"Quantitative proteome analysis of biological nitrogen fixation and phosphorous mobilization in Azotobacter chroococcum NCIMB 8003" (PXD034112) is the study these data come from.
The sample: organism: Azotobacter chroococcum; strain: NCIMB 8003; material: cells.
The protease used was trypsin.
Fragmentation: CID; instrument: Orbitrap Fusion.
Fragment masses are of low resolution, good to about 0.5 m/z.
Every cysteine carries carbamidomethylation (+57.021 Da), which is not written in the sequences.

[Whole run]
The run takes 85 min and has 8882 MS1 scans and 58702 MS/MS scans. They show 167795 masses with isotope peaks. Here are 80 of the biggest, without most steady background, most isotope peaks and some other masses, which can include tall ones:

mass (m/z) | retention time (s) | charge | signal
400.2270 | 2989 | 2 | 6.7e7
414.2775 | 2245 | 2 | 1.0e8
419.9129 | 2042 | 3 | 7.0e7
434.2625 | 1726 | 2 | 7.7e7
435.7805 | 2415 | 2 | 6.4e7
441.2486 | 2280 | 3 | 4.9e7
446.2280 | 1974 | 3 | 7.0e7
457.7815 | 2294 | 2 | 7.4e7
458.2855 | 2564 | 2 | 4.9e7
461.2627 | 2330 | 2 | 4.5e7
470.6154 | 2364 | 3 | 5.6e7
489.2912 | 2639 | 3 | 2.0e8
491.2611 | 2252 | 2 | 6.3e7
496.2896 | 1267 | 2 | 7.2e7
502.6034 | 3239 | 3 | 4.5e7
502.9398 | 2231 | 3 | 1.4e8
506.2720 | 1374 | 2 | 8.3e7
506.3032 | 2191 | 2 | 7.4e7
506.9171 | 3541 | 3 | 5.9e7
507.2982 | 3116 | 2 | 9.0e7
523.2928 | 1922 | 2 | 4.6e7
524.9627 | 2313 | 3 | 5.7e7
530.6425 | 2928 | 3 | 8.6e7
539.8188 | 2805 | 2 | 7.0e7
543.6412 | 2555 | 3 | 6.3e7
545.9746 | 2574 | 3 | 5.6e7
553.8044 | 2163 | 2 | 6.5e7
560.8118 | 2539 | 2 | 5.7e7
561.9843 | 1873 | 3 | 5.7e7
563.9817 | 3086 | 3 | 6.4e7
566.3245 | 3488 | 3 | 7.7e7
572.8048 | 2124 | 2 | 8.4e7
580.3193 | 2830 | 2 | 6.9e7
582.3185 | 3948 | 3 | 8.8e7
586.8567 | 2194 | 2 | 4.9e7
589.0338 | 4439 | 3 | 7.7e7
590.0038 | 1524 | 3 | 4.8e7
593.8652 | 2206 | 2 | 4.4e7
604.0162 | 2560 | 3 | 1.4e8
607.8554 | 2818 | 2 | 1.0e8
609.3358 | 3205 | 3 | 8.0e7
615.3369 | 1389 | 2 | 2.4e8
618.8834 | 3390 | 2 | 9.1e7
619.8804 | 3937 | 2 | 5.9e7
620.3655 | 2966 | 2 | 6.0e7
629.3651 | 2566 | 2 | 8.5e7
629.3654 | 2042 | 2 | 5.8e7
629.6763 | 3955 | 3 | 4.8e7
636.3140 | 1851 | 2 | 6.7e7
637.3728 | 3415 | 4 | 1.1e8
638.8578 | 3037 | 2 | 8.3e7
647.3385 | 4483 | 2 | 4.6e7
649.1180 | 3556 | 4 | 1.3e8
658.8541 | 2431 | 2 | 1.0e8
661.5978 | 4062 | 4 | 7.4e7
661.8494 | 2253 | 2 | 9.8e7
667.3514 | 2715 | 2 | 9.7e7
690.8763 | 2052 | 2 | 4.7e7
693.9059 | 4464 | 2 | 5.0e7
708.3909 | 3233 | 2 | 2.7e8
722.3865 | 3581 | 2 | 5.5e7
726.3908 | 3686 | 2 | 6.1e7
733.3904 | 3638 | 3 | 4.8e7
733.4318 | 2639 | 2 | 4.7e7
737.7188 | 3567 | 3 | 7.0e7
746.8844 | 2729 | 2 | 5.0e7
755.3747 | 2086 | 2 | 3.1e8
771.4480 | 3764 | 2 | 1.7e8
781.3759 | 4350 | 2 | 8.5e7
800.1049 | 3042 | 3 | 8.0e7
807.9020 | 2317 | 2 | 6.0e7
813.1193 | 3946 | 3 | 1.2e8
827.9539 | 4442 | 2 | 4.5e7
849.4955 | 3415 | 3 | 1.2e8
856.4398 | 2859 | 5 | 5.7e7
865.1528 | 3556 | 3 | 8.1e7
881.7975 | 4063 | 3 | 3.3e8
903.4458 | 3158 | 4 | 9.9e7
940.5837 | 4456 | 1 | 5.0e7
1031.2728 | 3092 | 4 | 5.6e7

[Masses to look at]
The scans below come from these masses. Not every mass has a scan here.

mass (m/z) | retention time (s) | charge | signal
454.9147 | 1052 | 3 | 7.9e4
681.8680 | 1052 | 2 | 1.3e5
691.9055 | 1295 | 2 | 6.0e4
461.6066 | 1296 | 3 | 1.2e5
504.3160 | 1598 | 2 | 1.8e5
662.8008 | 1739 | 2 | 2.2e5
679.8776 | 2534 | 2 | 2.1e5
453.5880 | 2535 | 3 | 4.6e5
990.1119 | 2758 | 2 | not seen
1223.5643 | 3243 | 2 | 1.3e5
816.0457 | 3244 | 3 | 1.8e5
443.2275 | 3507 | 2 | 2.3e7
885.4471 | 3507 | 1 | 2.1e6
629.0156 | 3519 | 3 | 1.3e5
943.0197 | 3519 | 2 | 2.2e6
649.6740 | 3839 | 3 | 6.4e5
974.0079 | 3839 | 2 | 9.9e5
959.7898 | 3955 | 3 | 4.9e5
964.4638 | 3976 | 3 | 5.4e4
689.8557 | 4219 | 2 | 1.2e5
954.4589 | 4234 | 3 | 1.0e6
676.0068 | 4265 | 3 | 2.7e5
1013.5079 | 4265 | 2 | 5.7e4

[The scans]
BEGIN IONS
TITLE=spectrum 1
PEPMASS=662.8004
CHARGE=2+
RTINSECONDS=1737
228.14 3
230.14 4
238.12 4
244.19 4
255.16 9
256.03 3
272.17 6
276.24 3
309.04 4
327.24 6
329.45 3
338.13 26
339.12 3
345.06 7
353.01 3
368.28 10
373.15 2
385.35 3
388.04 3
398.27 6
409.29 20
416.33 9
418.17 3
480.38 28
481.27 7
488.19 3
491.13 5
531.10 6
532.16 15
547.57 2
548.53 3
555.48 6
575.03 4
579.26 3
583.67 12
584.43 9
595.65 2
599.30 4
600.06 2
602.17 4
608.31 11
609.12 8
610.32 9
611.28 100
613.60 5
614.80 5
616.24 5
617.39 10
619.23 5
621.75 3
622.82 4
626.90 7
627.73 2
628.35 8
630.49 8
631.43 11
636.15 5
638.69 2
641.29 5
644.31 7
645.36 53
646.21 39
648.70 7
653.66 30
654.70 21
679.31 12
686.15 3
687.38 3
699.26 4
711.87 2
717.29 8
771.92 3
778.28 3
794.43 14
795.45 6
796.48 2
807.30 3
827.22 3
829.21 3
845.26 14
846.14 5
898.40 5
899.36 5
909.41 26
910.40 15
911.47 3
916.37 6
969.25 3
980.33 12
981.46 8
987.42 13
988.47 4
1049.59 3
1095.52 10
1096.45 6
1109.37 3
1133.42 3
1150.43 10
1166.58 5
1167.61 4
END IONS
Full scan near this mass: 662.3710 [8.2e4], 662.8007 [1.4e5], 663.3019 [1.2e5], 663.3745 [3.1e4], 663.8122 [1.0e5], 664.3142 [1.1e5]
Peak annotations: 338.13 = y(2) +YR, 409.29 = y(3) +A, 480.38 = y(4) +A, 608.31 = y(5) +Q, 679.31 = y(6) +A, 794.43 = y(7) +D, 909.41 = y(8) +D, 980.33 = y(9) +A, 1095.52 = y(10) +D, 1166.58 = y(11) +A, 583.67 = y(11)++, 230.14 = b(3) +SAA, 345.06 = b(4) +D, 416.33 = b(5) +A, 717.29 = b(8) +DDA, 845.26 = b(9) +Q, 916.37 = b(10) +A, 987.42 = b(11) +A, 1150.43 = b(12) +Y, 610.32 = y(12)-H2O++, 699.26 = b(8)-H2O, 827.22 = b(9)-H2O, 898.40 = b(10)-H2O, 1133.42 = b(12)-NH3, 653.66 = parent-H2O++, 481.27 = y(4) isotope, 795.45 = y(7) isotope, 846.14 = b(9) isotope, 910.40 = y(8) isotope, 981.46 = y(9) isotope, 988.47 = b(11) isotope, 1096.45 = y(10) isotope, 1167.61 = y(11) isotope
Top hit: SAADADDAQAAYR, confident

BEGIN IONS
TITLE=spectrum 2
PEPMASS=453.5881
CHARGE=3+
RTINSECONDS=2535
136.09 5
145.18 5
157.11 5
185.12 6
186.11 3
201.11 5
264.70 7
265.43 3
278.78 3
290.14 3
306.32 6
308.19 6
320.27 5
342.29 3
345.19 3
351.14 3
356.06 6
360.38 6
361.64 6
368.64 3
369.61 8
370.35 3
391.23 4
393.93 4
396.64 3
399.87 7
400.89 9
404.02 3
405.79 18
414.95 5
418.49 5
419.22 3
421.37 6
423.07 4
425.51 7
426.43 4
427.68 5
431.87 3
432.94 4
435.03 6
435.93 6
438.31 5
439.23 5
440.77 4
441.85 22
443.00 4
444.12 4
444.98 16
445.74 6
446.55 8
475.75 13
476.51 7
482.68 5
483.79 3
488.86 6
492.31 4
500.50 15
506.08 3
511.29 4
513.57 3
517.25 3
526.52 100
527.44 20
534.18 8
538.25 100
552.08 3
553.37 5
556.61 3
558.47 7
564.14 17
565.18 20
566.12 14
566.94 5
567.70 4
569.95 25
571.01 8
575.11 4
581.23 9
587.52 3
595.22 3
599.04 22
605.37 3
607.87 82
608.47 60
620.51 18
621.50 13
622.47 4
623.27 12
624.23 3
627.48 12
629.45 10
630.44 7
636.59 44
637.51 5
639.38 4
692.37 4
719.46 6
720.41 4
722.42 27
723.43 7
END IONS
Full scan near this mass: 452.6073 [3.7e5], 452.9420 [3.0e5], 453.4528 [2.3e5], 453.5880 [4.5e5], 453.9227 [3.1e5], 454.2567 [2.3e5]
Peak annotations: 475.75 = y(8)++, 526.52 = y(9)++ +T, 607.87 = y(10)++ +Y, 405.79 = y(10)+++, 636.59 = y(11)++ +G, 308.19 = b(3) +SGY, 627.48 = y(11)-H2O++, 623.27 = y(5) or b(6), 136.09 = immonium Y
Top hit: SGYTTIINKYAK, confident

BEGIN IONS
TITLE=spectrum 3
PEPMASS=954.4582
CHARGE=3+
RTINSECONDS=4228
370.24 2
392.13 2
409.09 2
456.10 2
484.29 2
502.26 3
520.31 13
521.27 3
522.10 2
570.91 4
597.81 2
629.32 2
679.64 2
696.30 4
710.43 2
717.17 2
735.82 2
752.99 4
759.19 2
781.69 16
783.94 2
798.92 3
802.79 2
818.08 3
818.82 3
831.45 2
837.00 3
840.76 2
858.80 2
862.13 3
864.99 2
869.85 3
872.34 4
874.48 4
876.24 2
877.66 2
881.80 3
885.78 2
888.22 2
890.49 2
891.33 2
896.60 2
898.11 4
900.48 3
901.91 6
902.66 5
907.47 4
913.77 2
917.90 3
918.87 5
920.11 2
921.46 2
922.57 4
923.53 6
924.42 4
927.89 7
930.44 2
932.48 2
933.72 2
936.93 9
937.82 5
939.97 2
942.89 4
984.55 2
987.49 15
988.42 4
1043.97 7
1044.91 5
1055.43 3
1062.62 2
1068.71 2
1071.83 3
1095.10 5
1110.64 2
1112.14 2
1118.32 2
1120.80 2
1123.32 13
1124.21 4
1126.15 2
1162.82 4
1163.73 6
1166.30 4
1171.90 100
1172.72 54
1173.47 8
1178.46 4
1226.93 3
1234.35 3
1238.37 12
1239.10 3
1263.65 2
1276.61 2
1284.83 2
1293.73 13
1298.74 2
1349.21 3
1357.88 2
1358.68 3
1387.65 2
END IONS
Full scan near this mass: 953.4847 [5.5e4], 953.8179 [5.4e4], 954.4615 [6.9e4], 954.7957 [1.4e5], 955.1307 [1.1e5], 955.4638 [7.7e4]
Peak annotations: 984.55 = y(9), 1055.43 = y(10) +A, 752.99 = y(15)++, 1043.97 = y(20)++, 1123.32 = y(22)++ +GT, 1171.90 = y(23)++ +P, 781.69 = y(23)+++, 392.13 = b(3) +FED, 520.31 = b(4) +Q, 521.27 = b(4) isotope
Top hit: FEDQPGTNPEELIGAAHAGCFSMALAK, probable

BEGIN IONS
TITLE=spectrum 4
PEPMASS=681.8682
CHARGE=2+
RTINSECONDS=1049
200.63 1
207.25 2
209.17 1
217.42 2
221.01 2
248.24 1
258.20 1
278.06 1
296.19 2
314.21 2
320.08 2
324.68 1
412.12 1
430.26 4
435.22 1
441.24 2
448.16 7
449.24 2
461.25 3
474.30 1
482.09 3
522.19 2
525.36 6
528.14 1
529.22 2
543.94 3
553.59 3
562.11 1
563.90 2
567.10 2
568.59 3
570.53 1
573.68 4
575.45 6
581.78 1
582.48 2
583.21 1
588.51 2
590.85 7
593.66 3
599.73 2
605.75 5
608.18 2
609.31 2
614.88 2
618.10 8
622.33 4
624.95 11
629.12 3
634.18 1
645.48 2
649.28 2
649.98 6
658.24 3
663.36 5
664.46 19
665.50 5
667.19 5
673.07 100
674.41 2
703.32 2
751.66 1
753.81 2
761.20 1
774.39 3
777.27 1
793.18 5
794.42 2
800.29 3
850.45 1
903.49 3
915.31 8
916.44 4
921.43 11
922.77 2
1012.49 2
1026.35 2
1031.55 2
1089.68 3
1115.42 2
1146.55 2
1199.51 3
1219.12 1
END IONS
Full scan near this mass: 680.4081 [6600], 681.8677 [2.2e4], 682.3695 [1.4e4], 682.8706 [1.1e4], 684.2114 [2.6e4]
Peak annotations: 448.16 = y(4), 664.46 = y(6) +TD, 793.18 = y(7) +E, 921.43 = y(8) +K, 461.25 = y(8)++, 525.36 = y(9)++ +K, 800.29 = b(7), 915.31 = b(8) +D, 430.26 = y(4)-H2O, 903.49 = y(8)-H2O, 1031.55 = y(9)-H2O, 296.19 = b(3)-H2O, 1026.35 = b(9)-H2O, 1199.51 = b(11)-NH3, 673.07 = parent-H2O++, 449.24 = y(4) isotope, 665.50 = y(6) isotope, 916.44 = b(8) isotope
Top hit: EALKKETDEATK, confident

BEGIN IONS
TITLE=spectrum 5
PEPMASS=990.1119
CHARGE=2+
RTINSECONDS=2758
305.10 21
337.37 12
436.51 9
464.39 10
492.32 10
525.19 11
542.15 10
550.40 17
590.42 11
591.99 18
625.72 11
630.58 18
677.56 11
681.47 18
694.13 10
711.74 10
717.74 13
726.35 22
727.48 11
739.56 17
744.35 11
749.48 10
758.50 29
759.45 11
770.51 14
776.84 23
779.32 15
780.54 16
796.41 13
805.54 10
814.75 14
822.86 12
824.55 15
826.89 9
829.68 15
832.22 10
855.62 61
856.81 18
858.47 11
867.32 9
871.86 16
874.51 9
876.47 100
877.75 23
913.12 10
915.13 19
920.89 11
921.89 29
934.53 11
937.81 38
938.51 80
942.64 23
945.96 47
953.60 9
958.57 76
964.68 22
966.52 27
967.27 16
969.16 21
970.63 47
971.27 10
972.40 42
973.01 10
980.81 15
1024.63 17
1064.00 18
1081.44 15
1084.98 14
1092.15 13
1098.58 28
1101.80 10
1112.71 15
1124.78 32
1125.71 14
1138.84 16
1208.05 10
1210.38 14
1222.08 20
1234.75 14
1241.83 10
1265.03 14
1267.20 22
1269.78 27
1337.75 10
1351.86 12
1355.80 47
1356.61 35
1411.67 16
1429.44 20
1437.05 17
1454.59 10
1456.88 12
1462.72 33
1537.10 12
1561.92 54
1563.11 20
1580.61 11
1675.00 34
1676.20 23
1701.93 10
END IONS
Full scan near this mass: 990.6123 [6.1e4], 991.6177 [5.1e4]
Peak annotations: 305.10 = y(3) +TGK, 630.58 = y(6) +LVI, 758.50 = y(7) +Q, 855.62 = y(8) +P, 492.32 = y(9)++ +Q, 1112.71 = y(10) +E, 1355.80 = y(12) +DK, 739.56 = b(7), 1124.78 = b(10) +KEQ, 1561.92 = b(14), 1675.00 = b(15) +I, 1337.75 = y(12)-H2O, 337.37 = b(3)-H2O, 759.45 = y(7) isotope, 856.81 = y(8) isotope, 1125.71 = b(10) isotope, 1356.61 = y(12) isotope, 1563.11 = b(14) isotope, 1676.20 = b(15) isotope
Top hit: LLKAVVDKEQPQLVITGK, confident

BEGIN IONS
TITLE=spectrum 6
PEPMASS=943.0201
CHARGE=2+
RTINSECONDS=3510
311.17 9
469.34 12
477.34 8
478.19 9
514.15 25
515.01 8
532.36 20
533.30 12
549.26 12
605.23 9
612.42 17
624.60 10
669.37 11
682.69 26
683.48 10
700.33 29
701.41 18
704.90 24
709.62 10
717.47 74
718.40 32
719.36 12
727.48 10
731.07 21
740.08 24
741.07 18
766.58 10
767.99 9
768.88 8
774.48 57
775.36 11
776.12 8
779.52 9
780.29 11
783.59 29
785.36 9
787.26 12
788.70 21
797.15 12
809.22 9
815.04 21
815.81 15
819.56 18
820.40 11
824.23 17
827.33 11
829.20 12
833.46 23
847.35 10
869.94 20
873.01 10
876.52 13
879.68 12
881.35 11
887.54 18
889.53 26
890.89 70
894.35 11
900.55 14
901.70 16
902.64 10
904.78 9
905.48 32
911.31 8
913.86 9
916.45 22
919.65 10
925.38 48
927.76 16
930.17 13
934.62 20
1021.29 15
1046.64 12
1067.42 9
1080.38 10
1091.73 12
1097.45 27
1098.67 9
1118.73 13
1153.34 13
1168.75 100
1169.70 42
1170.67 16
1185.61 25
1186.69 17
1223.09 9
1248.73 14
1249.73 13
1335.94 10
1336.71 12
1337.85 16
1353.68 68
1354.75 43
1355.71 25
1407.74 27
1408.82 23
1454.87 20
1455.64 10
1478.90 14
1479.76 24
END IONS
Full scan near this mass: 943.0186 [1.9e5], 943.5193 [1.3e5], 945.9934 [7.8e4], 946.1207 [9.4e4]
Peak annotations: 478.19 = y(5), 549.26 = y(6) +A, 717.47 = y(8) +PA, 889.53 = y(10) +TA, 1185.61 = y(13) +PAK, 1353.68 = y(15) +PA, 1454.87 = y(16) +T, 532.36 = b(5), 700.33 = b(7) +PA, 1168.75 = b(12), 1336.71 = b(14) +PA, 1407.74 = b(15) +A, 1478.90 = b(16) +A, 890.89 = b(19)++ +SVD, 514.15 = b(5)-H2O, 779.52 = b(8)-H2O, 1248.73 = b(13)-NH3, 515.01 = b(5)-H2O isotope, 718.40 = y(8) isotope, 1169.70 = b(12) isotope, 1186.69 = y(13) isotope, 1249.73 = b(13)-NH3 isotope, 1354.75 = y(15) isotope, 1408.82 = b(15) isotope
Top hit: LGLFTPAPAKTAPAAASVDS, confident

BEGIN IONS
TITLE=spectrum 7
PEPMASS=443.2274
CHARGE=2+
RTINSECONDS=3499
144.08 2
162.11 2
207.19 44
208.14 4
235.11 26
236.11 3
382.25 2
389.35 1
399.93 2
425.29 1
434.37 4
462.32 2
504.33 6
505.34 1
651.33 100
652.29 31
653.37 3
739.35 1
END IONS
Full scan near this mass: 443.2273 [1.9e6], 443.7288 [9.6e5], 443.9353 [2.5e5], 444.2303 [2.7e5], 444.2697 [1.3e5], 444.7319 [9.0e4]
Peak annotations: 389.35 = y(3) +LEK, 504.33 = y(4) +D, 651.33 = y(5) +F, 235.11 = b(2) +SF, 382.25 = b(3) +F, 739.35 = b(6) +DLE, 207.19 = a(2), 434.37 = parent-H2O++, 505.34 = y(4) isotope, 652.29 = y(5) isotope
Top hit: SFFDLEK, confident

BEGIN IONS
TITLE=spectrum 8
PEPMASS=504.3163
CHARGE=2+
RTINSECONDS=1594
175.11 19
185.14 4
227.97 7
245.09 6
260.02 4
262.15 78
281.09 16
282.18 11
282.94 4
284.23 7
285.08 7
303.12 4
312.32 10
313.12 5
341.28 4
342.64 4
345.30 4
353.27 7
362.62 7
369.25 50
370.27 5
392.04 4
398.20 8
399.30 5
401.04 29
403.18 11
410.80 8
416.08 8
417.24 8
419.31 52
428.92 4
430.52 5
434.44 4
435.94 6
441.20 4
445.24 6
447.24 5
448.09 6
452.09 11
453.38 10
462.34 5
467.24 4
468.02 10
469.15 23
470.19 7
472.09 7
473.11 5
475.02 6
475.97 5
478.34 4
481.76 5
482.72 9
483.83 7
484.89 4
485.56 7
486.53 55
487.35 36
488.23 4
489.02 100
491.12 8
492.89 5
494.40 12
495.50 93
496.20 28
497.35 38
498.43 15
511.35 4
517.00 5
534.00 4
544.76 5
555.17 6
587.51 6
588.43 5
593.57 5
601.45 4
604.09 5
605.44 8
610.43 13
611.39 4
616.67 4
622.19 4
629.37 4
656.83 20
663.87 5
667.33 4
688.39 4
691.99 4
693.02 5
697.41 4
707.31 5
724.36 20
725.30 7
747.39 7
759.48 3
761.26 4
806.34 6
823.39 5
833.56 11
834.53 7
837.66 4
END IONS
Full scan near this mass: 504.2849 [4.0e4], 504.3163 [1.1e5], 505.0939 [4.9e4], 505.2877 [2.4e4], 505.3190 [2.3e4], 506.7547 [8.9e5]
Peak annotations: 175.11 = y(1) +R, 312.32 = y(2) +H, 369.25 = y(3) +G, 497.35 = y(4) +K, 610.43 = y(5) +L, 724.36 = y(6) +N, 419.31 = y(7)++ +L, 284.23 = b(3) +GLL, 398.20 = b(4) +N, 511.35 = b(5) +L, 833.56 = b(8) +KGH, 494.40 = b(5)-NH3, 495.50 = parent-H2O++, 498.43 = y(4) isotope, 611.39 = y(5) isotope, 725.30 = y(6) isotope, 834.53 = b(8) isotope
Top hit: GLLNLKGHR, confident

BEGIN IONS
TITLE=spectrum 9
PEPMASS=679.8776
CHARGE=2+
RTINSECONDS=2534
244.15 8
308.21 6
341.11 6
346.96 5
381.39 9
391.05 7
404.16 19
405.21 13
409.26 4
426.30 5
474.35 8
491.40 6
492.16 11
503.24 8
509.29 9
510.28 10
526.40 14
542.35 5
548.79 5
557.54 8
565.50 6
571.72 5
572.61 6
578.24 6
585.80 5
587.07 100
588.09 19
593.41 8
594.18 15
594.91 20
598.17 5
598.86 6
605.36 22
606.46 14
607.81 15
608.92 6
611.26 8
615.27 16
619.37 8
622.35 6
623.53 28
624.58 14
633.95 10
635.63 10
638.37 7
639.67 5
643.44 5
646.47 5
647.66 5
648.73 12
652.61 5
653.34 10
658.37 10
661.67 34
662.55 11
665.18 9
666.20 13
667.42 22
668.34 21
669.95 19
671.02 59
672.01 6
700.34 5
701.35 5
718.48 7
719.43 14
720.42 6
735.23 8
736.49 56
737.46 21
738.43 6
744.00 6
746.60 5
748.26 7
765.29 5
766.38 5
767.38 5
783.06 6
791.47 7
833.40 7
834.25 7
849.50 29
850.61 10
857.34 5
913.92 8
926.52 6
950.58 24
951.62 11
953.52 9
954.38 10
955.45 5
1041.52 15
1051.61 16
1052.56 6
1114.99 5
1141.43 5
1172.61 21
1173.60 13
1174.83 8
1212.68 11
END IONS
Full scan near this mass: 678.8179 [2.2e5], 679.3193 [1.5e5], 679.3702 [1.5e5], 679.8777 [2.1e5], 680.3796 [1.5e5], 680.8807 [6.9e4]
Same neutral mass as scan 2, in a different charge state and at about the same time. The peaks in common include scan 2's b(3), y(9)++ and y(10)++.
Peak annotations: 381.39 = y(3) +YAK, 509.29 = y(4) +K, 736.49 = y(6) +IN, 849.50 = y(7) +I, 950.58 = y(8) +T, 1051.61 = y(9) +T, 526.40 = y(9)++, 607.81 = y(10)++ +Y, 308.21 = b(3) +SGY, 409.26 = b(4) +T, 510.28 = b(5) +T, 1212.68 = b(11), 491.40 = y(4)-H2O, 492.16 = b(5)-H2O, 833.40 = b(8)-NH3, 605.36 = b(6)-H2O or y(5)-H2O, 623.53 = y(5) or b(6), 671.02 = parent-H2O++, 737.46 = y(6) isotope, 951.62 = y(8) isotope, 1052.56 = y(9) isotope
Top hit: SGYTTIINKYAK, confident

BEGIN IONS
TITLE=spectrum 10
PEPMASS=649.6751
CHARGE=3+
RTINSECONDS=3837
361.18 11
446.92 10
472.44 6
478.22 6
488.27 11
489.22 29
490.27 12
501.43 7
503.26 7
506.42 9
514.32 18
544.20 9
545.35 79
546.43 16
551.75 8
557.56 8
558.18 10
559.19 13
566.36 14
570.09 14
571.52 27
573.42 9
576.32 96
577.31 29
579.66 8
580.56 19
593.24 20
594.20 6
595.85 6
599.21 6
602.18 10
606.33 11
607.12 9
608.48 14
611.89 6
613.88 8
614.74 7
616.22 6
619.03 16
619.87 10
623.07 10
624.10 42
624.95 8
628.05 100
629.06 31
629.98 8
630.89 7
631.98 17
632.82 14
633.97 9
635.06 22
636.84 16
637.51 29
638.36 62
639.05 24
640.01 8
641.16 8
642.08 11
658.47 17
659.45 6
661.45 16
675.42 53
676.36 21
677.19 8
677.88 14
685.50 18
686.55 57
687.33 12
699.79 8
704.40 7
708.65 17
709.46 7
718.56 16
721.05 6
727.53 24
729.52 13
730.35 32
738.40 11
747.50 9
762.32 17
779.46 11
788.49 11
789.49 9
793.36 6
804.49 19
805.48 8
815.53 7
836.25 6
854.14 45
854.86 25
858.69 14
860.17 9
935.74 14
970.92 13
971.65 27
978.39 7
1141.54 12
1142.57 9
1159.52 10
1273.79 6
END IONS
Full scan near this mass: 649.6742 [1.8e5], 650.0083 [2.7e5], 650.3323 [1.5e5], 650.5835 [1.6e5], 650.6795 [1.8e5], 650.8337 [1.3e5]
Peak annotations: 361.18 = y(3) +EGR, 489.22 = y(4) +Q, 576.32 = y(5) +S, 675.42 = y(6) +V, 788.49 = y(7) +L, 815.53 = b(8), 501.43 = b(10)++ +AD, 1159.52 = b(12) +GT, 580.56 = b(12)++, 636.84 = b(13)++ +L, 730.35 = b(15)++ +VS, 858.69 = b(17)++ +QE, 628.05 = b(13)-H2O++, 721.05 = b(15)-H2O++, 686.55 = b(14)++ or b(7), 490.27 = y(4) isotope, 577.31 = y(5) isotope, 676.36 = y(6) isotope
Top hit: LPVASFAEADGTLVSQEGR, probable

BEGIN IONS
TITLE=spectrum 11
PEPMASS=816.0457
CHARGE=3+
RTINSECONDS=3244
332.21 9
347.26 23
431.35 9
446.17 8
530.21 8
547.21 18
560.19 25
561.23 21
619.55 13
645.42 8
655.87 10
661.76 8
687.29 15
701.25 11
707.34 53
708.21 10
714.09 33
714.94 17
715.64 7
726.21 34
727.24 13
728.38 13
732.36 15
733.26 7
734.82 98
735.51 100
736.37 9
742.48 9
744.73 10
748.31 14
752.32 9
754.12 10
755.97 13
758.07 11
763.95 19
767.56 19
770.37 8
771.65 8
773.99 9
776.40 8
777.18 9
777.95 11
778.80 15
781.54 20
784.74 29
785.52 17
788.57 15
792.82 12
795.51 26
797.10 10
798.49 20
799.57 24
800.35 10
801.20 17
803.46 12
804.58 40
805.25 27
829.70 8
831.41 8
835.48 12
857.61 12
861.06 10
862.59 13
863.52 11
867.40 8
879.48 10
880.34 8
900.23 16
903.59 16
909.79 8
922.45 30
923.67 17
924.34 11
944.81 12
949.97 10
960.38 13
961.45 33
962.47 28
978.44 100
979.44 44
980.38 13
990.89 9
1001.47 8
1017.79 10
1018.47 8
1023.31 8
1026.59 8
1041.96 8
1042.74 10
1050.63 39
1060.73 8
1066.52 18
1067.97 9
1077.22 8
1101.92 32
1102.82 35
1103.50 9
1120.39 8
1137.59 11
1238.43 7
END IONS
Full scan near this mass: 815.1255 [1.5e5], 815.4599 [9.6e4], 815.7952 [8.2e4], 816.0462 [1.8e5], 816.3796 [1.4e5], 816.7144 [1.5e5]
Peak annotations: 347.26 = y(3) +DGR, 446.17 = y(4) +V, 560.19 = y(5) +N, 707.34 = y(6) +F, 835.48 = y(7) +Q, 922.45 = y(8) +S, 1137.59 = y(10) +SQ, 734.82 = y(13)++ +PYA, 784.74 = y(14)++ +V, 879.48 = b(8), 978.44 = b(9) +V, 1238.43 = b(11) +PY, 1120.39 = y(10)-NH3, 960.38 = b(9)-H2O, 961.45 = b(9)-NH3, 1050.63 = y(9) or b(19)++, 708.21 = y(6) isotope, 979.44 = b(9) isotope
Top hit: TGQYEGNEVPYASQSQFNVDGR, confident

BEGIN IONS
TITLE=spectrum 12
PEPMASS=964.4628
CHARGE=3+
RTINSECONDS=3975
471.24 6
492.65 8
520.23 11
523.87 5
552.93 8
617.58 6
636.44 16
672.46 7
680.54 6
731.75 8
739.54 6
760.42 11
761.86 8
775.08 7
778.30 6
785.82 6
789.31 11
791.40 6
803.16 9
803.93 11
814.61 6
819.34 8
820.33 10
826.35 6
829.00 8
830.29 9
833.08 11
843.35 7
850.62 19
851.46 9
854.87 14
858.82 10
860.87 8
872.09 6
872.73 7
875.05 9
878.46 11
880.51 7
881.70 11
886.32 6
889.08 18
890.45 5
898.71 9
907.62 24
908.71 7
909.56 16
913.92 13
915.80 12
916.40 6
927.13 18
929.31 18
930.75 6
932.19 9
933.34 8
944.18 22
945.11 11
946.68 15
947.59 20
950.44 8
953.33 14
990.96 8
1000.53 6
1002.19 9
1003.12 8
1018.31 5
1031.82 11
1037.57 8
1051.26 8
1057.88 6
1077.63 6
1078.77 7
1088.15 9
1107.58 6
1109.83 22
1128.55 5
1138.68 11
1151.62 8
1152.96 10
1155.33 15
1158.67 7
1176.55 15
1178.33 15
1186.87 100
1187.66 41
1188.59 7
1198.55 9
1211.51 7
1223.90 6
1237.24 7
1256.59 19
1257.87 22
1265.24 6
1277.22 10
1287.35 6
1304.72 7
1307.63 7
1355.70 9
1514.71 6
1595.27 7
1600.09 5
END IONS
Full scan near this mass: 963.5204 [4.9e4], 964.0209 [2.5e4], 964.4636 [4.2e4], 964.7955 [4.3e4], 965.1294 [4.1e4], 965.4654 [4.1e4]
Peak annotations: 636.44 = y(6), 1000.53 = y(9) +GCF, 953.33 = y(18)++, 1002.19 = y(19)++ +P, 1109.83 = y(21)++ +TN, 1186.87 = y(23)++ +PG, 520.23 = b(4), 946.68 = b(18)++, 1128.55 = b(21)++ +GCF
Top hit: FEDQPGTNPE[Methyl]ELIGAAHAGCFSM[Oxidation]ALAK, unlikely; alternatively FEDQPGTNPEE[Methyl]LIGAAHAGCFSM[Oxidation]ALAK, unlikely

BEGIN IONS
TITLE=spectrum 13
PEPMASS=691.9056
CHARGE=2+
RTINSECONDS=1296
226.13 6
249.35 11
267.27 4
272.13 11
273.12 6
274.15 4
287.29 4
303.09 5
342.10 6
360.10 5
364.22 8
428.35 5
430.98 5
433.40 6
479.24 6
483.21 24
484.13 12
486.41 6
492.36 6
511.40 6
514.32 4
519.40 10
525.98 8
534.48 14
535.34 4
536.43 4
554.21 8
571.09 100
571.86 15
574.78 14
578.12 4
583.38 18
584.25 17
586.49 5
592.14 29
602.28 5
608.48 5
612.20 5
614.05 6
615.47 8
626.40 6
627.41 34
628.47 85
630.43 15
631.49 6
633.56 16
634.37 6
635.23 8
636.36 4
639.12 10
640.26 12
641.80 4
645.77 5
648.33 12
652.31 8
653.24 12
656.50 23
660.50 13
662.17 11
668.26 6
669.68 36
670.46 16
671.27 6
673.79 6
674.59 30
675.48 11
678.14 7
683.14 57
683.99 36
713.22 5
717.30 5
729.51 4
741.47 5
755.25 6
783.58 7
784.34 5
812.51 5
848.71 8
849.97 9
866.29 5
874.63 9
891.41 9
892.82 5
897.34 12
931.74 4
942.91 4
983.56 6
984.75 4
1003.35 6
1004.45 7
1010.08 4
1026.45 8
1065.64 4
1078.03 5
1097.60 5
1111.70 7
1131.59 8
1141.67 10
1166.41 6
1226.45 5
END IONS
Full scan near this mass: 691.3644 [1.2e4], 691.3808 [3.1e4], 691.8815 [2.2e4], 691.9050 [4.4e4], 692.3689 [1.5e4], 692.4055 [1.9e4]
Peak annotations: 272.13 = y(2) +PR, 571.09 = y(5) +NGK, 897.34 = y(8) +NIV, 1026.45 = y(9) +E, 713.22 = b(6), 812.51 = b(7) +V, 983.56 = b(9) +NG, 554.21 = y(5)-NH3, 653.24 = y(6)-NH3, 683.14 = parent-H2O++, 984.75 = b(9) isotope
Top hit: TVRENIVNGKPR, confident

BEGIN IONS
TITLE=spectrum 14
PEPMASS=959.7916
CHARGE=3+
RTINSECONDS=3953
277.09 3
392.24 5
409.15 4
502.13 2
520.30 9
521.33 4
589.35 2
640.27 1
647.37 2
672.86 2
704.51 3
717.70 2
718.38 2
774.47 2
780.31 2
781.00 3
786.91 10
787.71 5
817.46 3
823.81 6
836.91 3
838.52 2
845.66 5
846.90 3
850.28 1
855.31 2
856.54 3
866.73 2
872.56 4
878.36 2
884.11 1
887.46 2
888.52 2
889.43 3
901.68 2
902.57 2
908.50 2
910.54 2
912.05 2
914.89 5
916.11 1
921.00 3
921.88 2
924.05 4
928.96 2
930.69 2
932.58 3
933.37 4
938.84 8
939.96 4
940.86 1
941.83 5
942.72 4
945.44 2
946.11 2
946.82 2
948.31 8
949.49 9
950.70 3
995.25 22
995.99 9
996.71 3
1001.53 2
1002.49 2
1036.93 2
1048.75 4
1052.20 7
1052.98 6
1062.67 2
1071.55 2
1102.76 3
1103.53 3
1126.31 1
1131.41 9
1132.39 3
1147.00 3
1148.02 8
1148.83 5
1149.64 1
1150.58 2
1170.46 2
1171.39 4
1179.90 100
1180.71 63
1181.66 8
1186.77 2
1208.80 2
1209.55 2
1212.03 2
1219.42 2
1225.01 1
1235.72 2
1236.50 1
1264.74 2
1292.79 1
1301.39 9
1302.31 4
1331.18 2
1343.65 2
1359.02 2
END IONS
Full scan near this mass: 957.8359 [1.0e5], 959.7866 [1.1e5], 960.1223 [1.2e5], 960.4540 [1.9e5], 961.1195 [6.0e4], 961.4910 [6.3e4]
Against scan 3, this peptide measures about 16.00 Da heavier. The peaks in common include that scan's b(4). Moved by the same mass, divided by the ion's charge: scan 3's y(10) to 1071.55, y(20)++ to 1052.20, y(22)++ to 1131.41, y(23)++ to 1179.90, y(23)+++ to 786.91.
Peak annotations: 1071.55 = y(10), 704.51 = y(14)++, 817.46 = y(16)++ +LI, 995.25 = y(19)++ +PEE, 1052.20 = y(20)++ +N, 1102.76 = y(21)++ +T, 1131.41 = y(22)++ +G, 1179.90 = y(23)++ +P, 786.91 = y(23)+++, 1301.39 = y(25)++ +DQ, 277.09 = b(2) +FE, 520.30 = b(4) +DQ, 889.43 = b(8), 521.33 = b(4) isotope
Top hit: FEDQPGTNPEELIGAAHAGCFSM[Oxidation]ALAK, confident

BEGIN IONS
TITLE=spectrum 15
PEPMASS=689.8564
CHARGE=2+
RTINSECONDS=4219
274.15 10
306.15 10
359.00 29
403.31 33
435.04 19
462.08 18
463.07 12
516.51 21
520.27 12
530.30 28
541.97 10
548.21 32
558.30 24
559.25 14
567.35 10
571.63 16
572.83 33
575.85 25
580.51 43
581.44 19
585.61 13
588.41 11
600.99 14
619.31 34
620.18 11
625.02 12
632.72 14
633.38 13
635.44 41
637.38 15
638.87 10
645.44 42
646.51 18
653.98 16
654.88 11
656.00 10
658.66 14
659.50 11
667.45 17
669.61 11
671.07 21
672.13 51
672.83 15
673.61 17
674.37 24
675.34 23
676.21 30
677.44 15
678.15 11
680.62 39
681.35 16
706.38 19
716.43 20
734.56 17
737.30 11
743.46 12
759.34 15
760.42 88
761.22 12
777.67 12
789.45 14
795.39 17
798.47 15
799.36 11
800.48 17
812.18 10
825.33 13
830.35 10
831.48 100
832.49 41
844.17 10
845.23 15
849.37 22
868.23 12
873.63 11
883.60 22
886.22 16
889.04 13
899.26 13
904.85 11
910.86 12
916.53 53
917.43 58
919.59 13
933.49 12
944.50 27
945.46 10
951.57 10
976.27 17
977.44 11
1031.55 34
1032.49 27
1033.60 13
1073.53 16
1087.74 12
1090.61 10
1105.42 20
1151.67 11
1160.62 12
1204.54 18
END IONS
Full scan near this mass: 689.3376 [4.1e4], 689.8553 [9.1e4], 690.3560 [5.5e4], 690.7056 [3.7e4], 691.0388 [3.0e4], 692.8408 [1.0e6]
Peak annotations: 274.15 = y(2) +VR, 403.31 = y(3) +E, 645.44 = y(5) +EL, 760.42 = y(6) +D, 831.48 = y(7) +A, 944.50 = y(8) +L, 1073.53 = y(9) +E, 572.83 = y(10)++ +A, 306.15 = b(3) +SFA, 548.21 = b(5) +EL, 619.31 = b(6) +A, 1204.54 = b(11), 530.30 = b(5)-H2O, 520.27 = a(5), 680.62 = parent-H2O++, 620.18 = b(6) isotope, 832.49 = y(7) isotope, 945.46 = y(8) isotope
Top hit: SFAELADELEVR, confident

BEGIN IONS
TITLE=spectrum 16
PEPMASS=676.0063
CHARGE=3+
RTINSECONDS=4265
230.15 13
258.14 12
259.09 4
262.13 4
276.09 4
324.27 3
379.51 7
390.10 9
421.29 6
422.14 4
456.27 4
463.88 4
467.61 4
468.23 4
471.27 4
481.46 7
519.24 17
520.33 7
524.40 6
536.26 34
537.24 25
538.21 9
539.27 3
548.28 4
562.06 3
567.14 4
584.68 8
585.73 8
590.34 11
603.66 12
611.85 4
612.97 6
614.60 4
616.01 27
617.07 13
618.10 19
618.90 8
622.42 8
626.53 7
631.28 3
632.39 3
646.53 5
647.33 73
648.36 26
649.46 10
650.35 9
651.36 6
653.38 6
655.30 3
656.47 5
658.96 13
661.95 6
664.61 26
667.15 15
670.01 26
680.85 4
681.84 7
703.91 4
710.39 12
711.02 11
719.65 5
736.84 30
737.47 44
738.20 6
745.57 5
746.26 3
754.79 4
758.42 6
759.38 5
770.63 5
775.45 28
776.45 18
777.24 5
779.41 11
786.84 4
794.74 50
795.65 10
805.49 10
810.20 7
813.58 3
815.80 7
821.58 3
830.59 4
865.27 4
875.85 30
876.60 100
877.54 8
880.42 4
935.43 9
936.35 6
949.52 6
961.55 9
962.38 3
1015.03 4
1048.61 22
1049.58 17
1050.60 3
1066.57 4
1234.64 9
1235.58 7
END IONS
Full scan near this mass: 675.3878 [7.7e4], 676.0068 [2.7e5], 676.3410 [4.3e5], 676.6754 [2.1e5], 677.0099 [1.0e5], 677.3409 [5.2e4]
Peak annotations: 262.13 = y(2) +SR, 390.10 = y(3) +Q, 519.24 = y(4) +E, 590.34 = y(5) +A, 647.33 = y(6) +G, 775.45 = y(7) +Q, 961.55 = y(8) +W, 481.46 = y(8)++, 616.01 = y(10)++ +RL, 736.84 = y(12)++ +LE, 794.74 = y(13)++ +D, 875.85 = y(14)++ +Y, 584.68 = y(14)+++, 949.52 = y(15)++ +F, 276.09 = b(2) +QF, 667.15 = b(5) +YDL, 258.14 = b(2)-H2O, 536.26 = b(4)-H2O, 779.41 = b(6)-NH3, 935.43 = b(7)-NH3, 670.01 = parent-H2O+++, 520.33 = y(4) isotope, 648.36 = y(6) isotope, 776.45 = y(7) isotope, 936.35 = b(7)-NH3 isotope, 962.38 = y(8) isotope
Top hit: QFYDLERLWQGAEQSR, confident

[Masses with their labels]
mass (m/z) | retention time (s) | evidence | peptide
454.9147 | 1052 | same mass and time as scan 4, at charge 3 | EALKKETDEATK
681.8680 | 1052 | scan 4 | EALKKETDEATK
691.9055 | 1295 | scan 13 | TVRENIVNGKPR
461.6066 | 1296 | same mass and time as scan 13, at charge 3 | TVRENIVNGKPR
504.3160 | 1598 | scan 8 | GLLNLKGHR
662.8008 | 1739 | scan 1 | SAADADDAQAAYR
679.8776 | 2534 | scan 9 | SGYTTIINKYAK
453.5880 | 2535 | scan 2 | SGYTTIINKYAK
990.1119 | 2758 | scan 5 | LLKAVVDKEQPQLVITGK
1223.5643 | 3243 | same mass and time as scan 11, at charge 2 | TGQYEGNEVPYASQSQFNVDGR
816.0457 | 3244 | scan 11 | TGQYEGNEVPYASQSQFNVDGR
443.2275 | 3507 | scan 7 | SFFDLEK
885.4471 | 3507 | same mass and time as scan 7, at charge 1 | SFFDLEK
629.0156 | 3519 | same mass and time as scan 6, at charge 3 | LGLFTPAPAKTAPAAASVDS
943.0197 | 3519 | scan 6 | LGLFTPAPAKTAPAAASVDS
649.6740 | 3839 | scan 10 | LPVASFAEADGTLVSQEGR
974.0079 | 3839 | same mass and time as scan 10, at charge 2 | LPVASFAEADGTLVSQEGR
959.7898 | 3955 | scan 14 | FEDQPGTNPEELIGAAHAGCFSM[Oxidation]ALAK
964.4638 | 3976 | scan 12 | FEDQPGTNPE[Methyl]ELIGAAHAGCFSM[Oxidation]ALAK (only a guess)
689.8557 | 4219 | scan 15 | SFAELADELEVR
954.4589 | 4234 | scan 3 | FEDQPGTNPEELIGAAHAGCFSMALAK
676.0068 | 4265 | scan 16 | QFYDLERLWQGAEQSR
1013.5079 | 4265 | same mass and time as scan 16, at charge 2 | QFYDLERLWQGAEQSR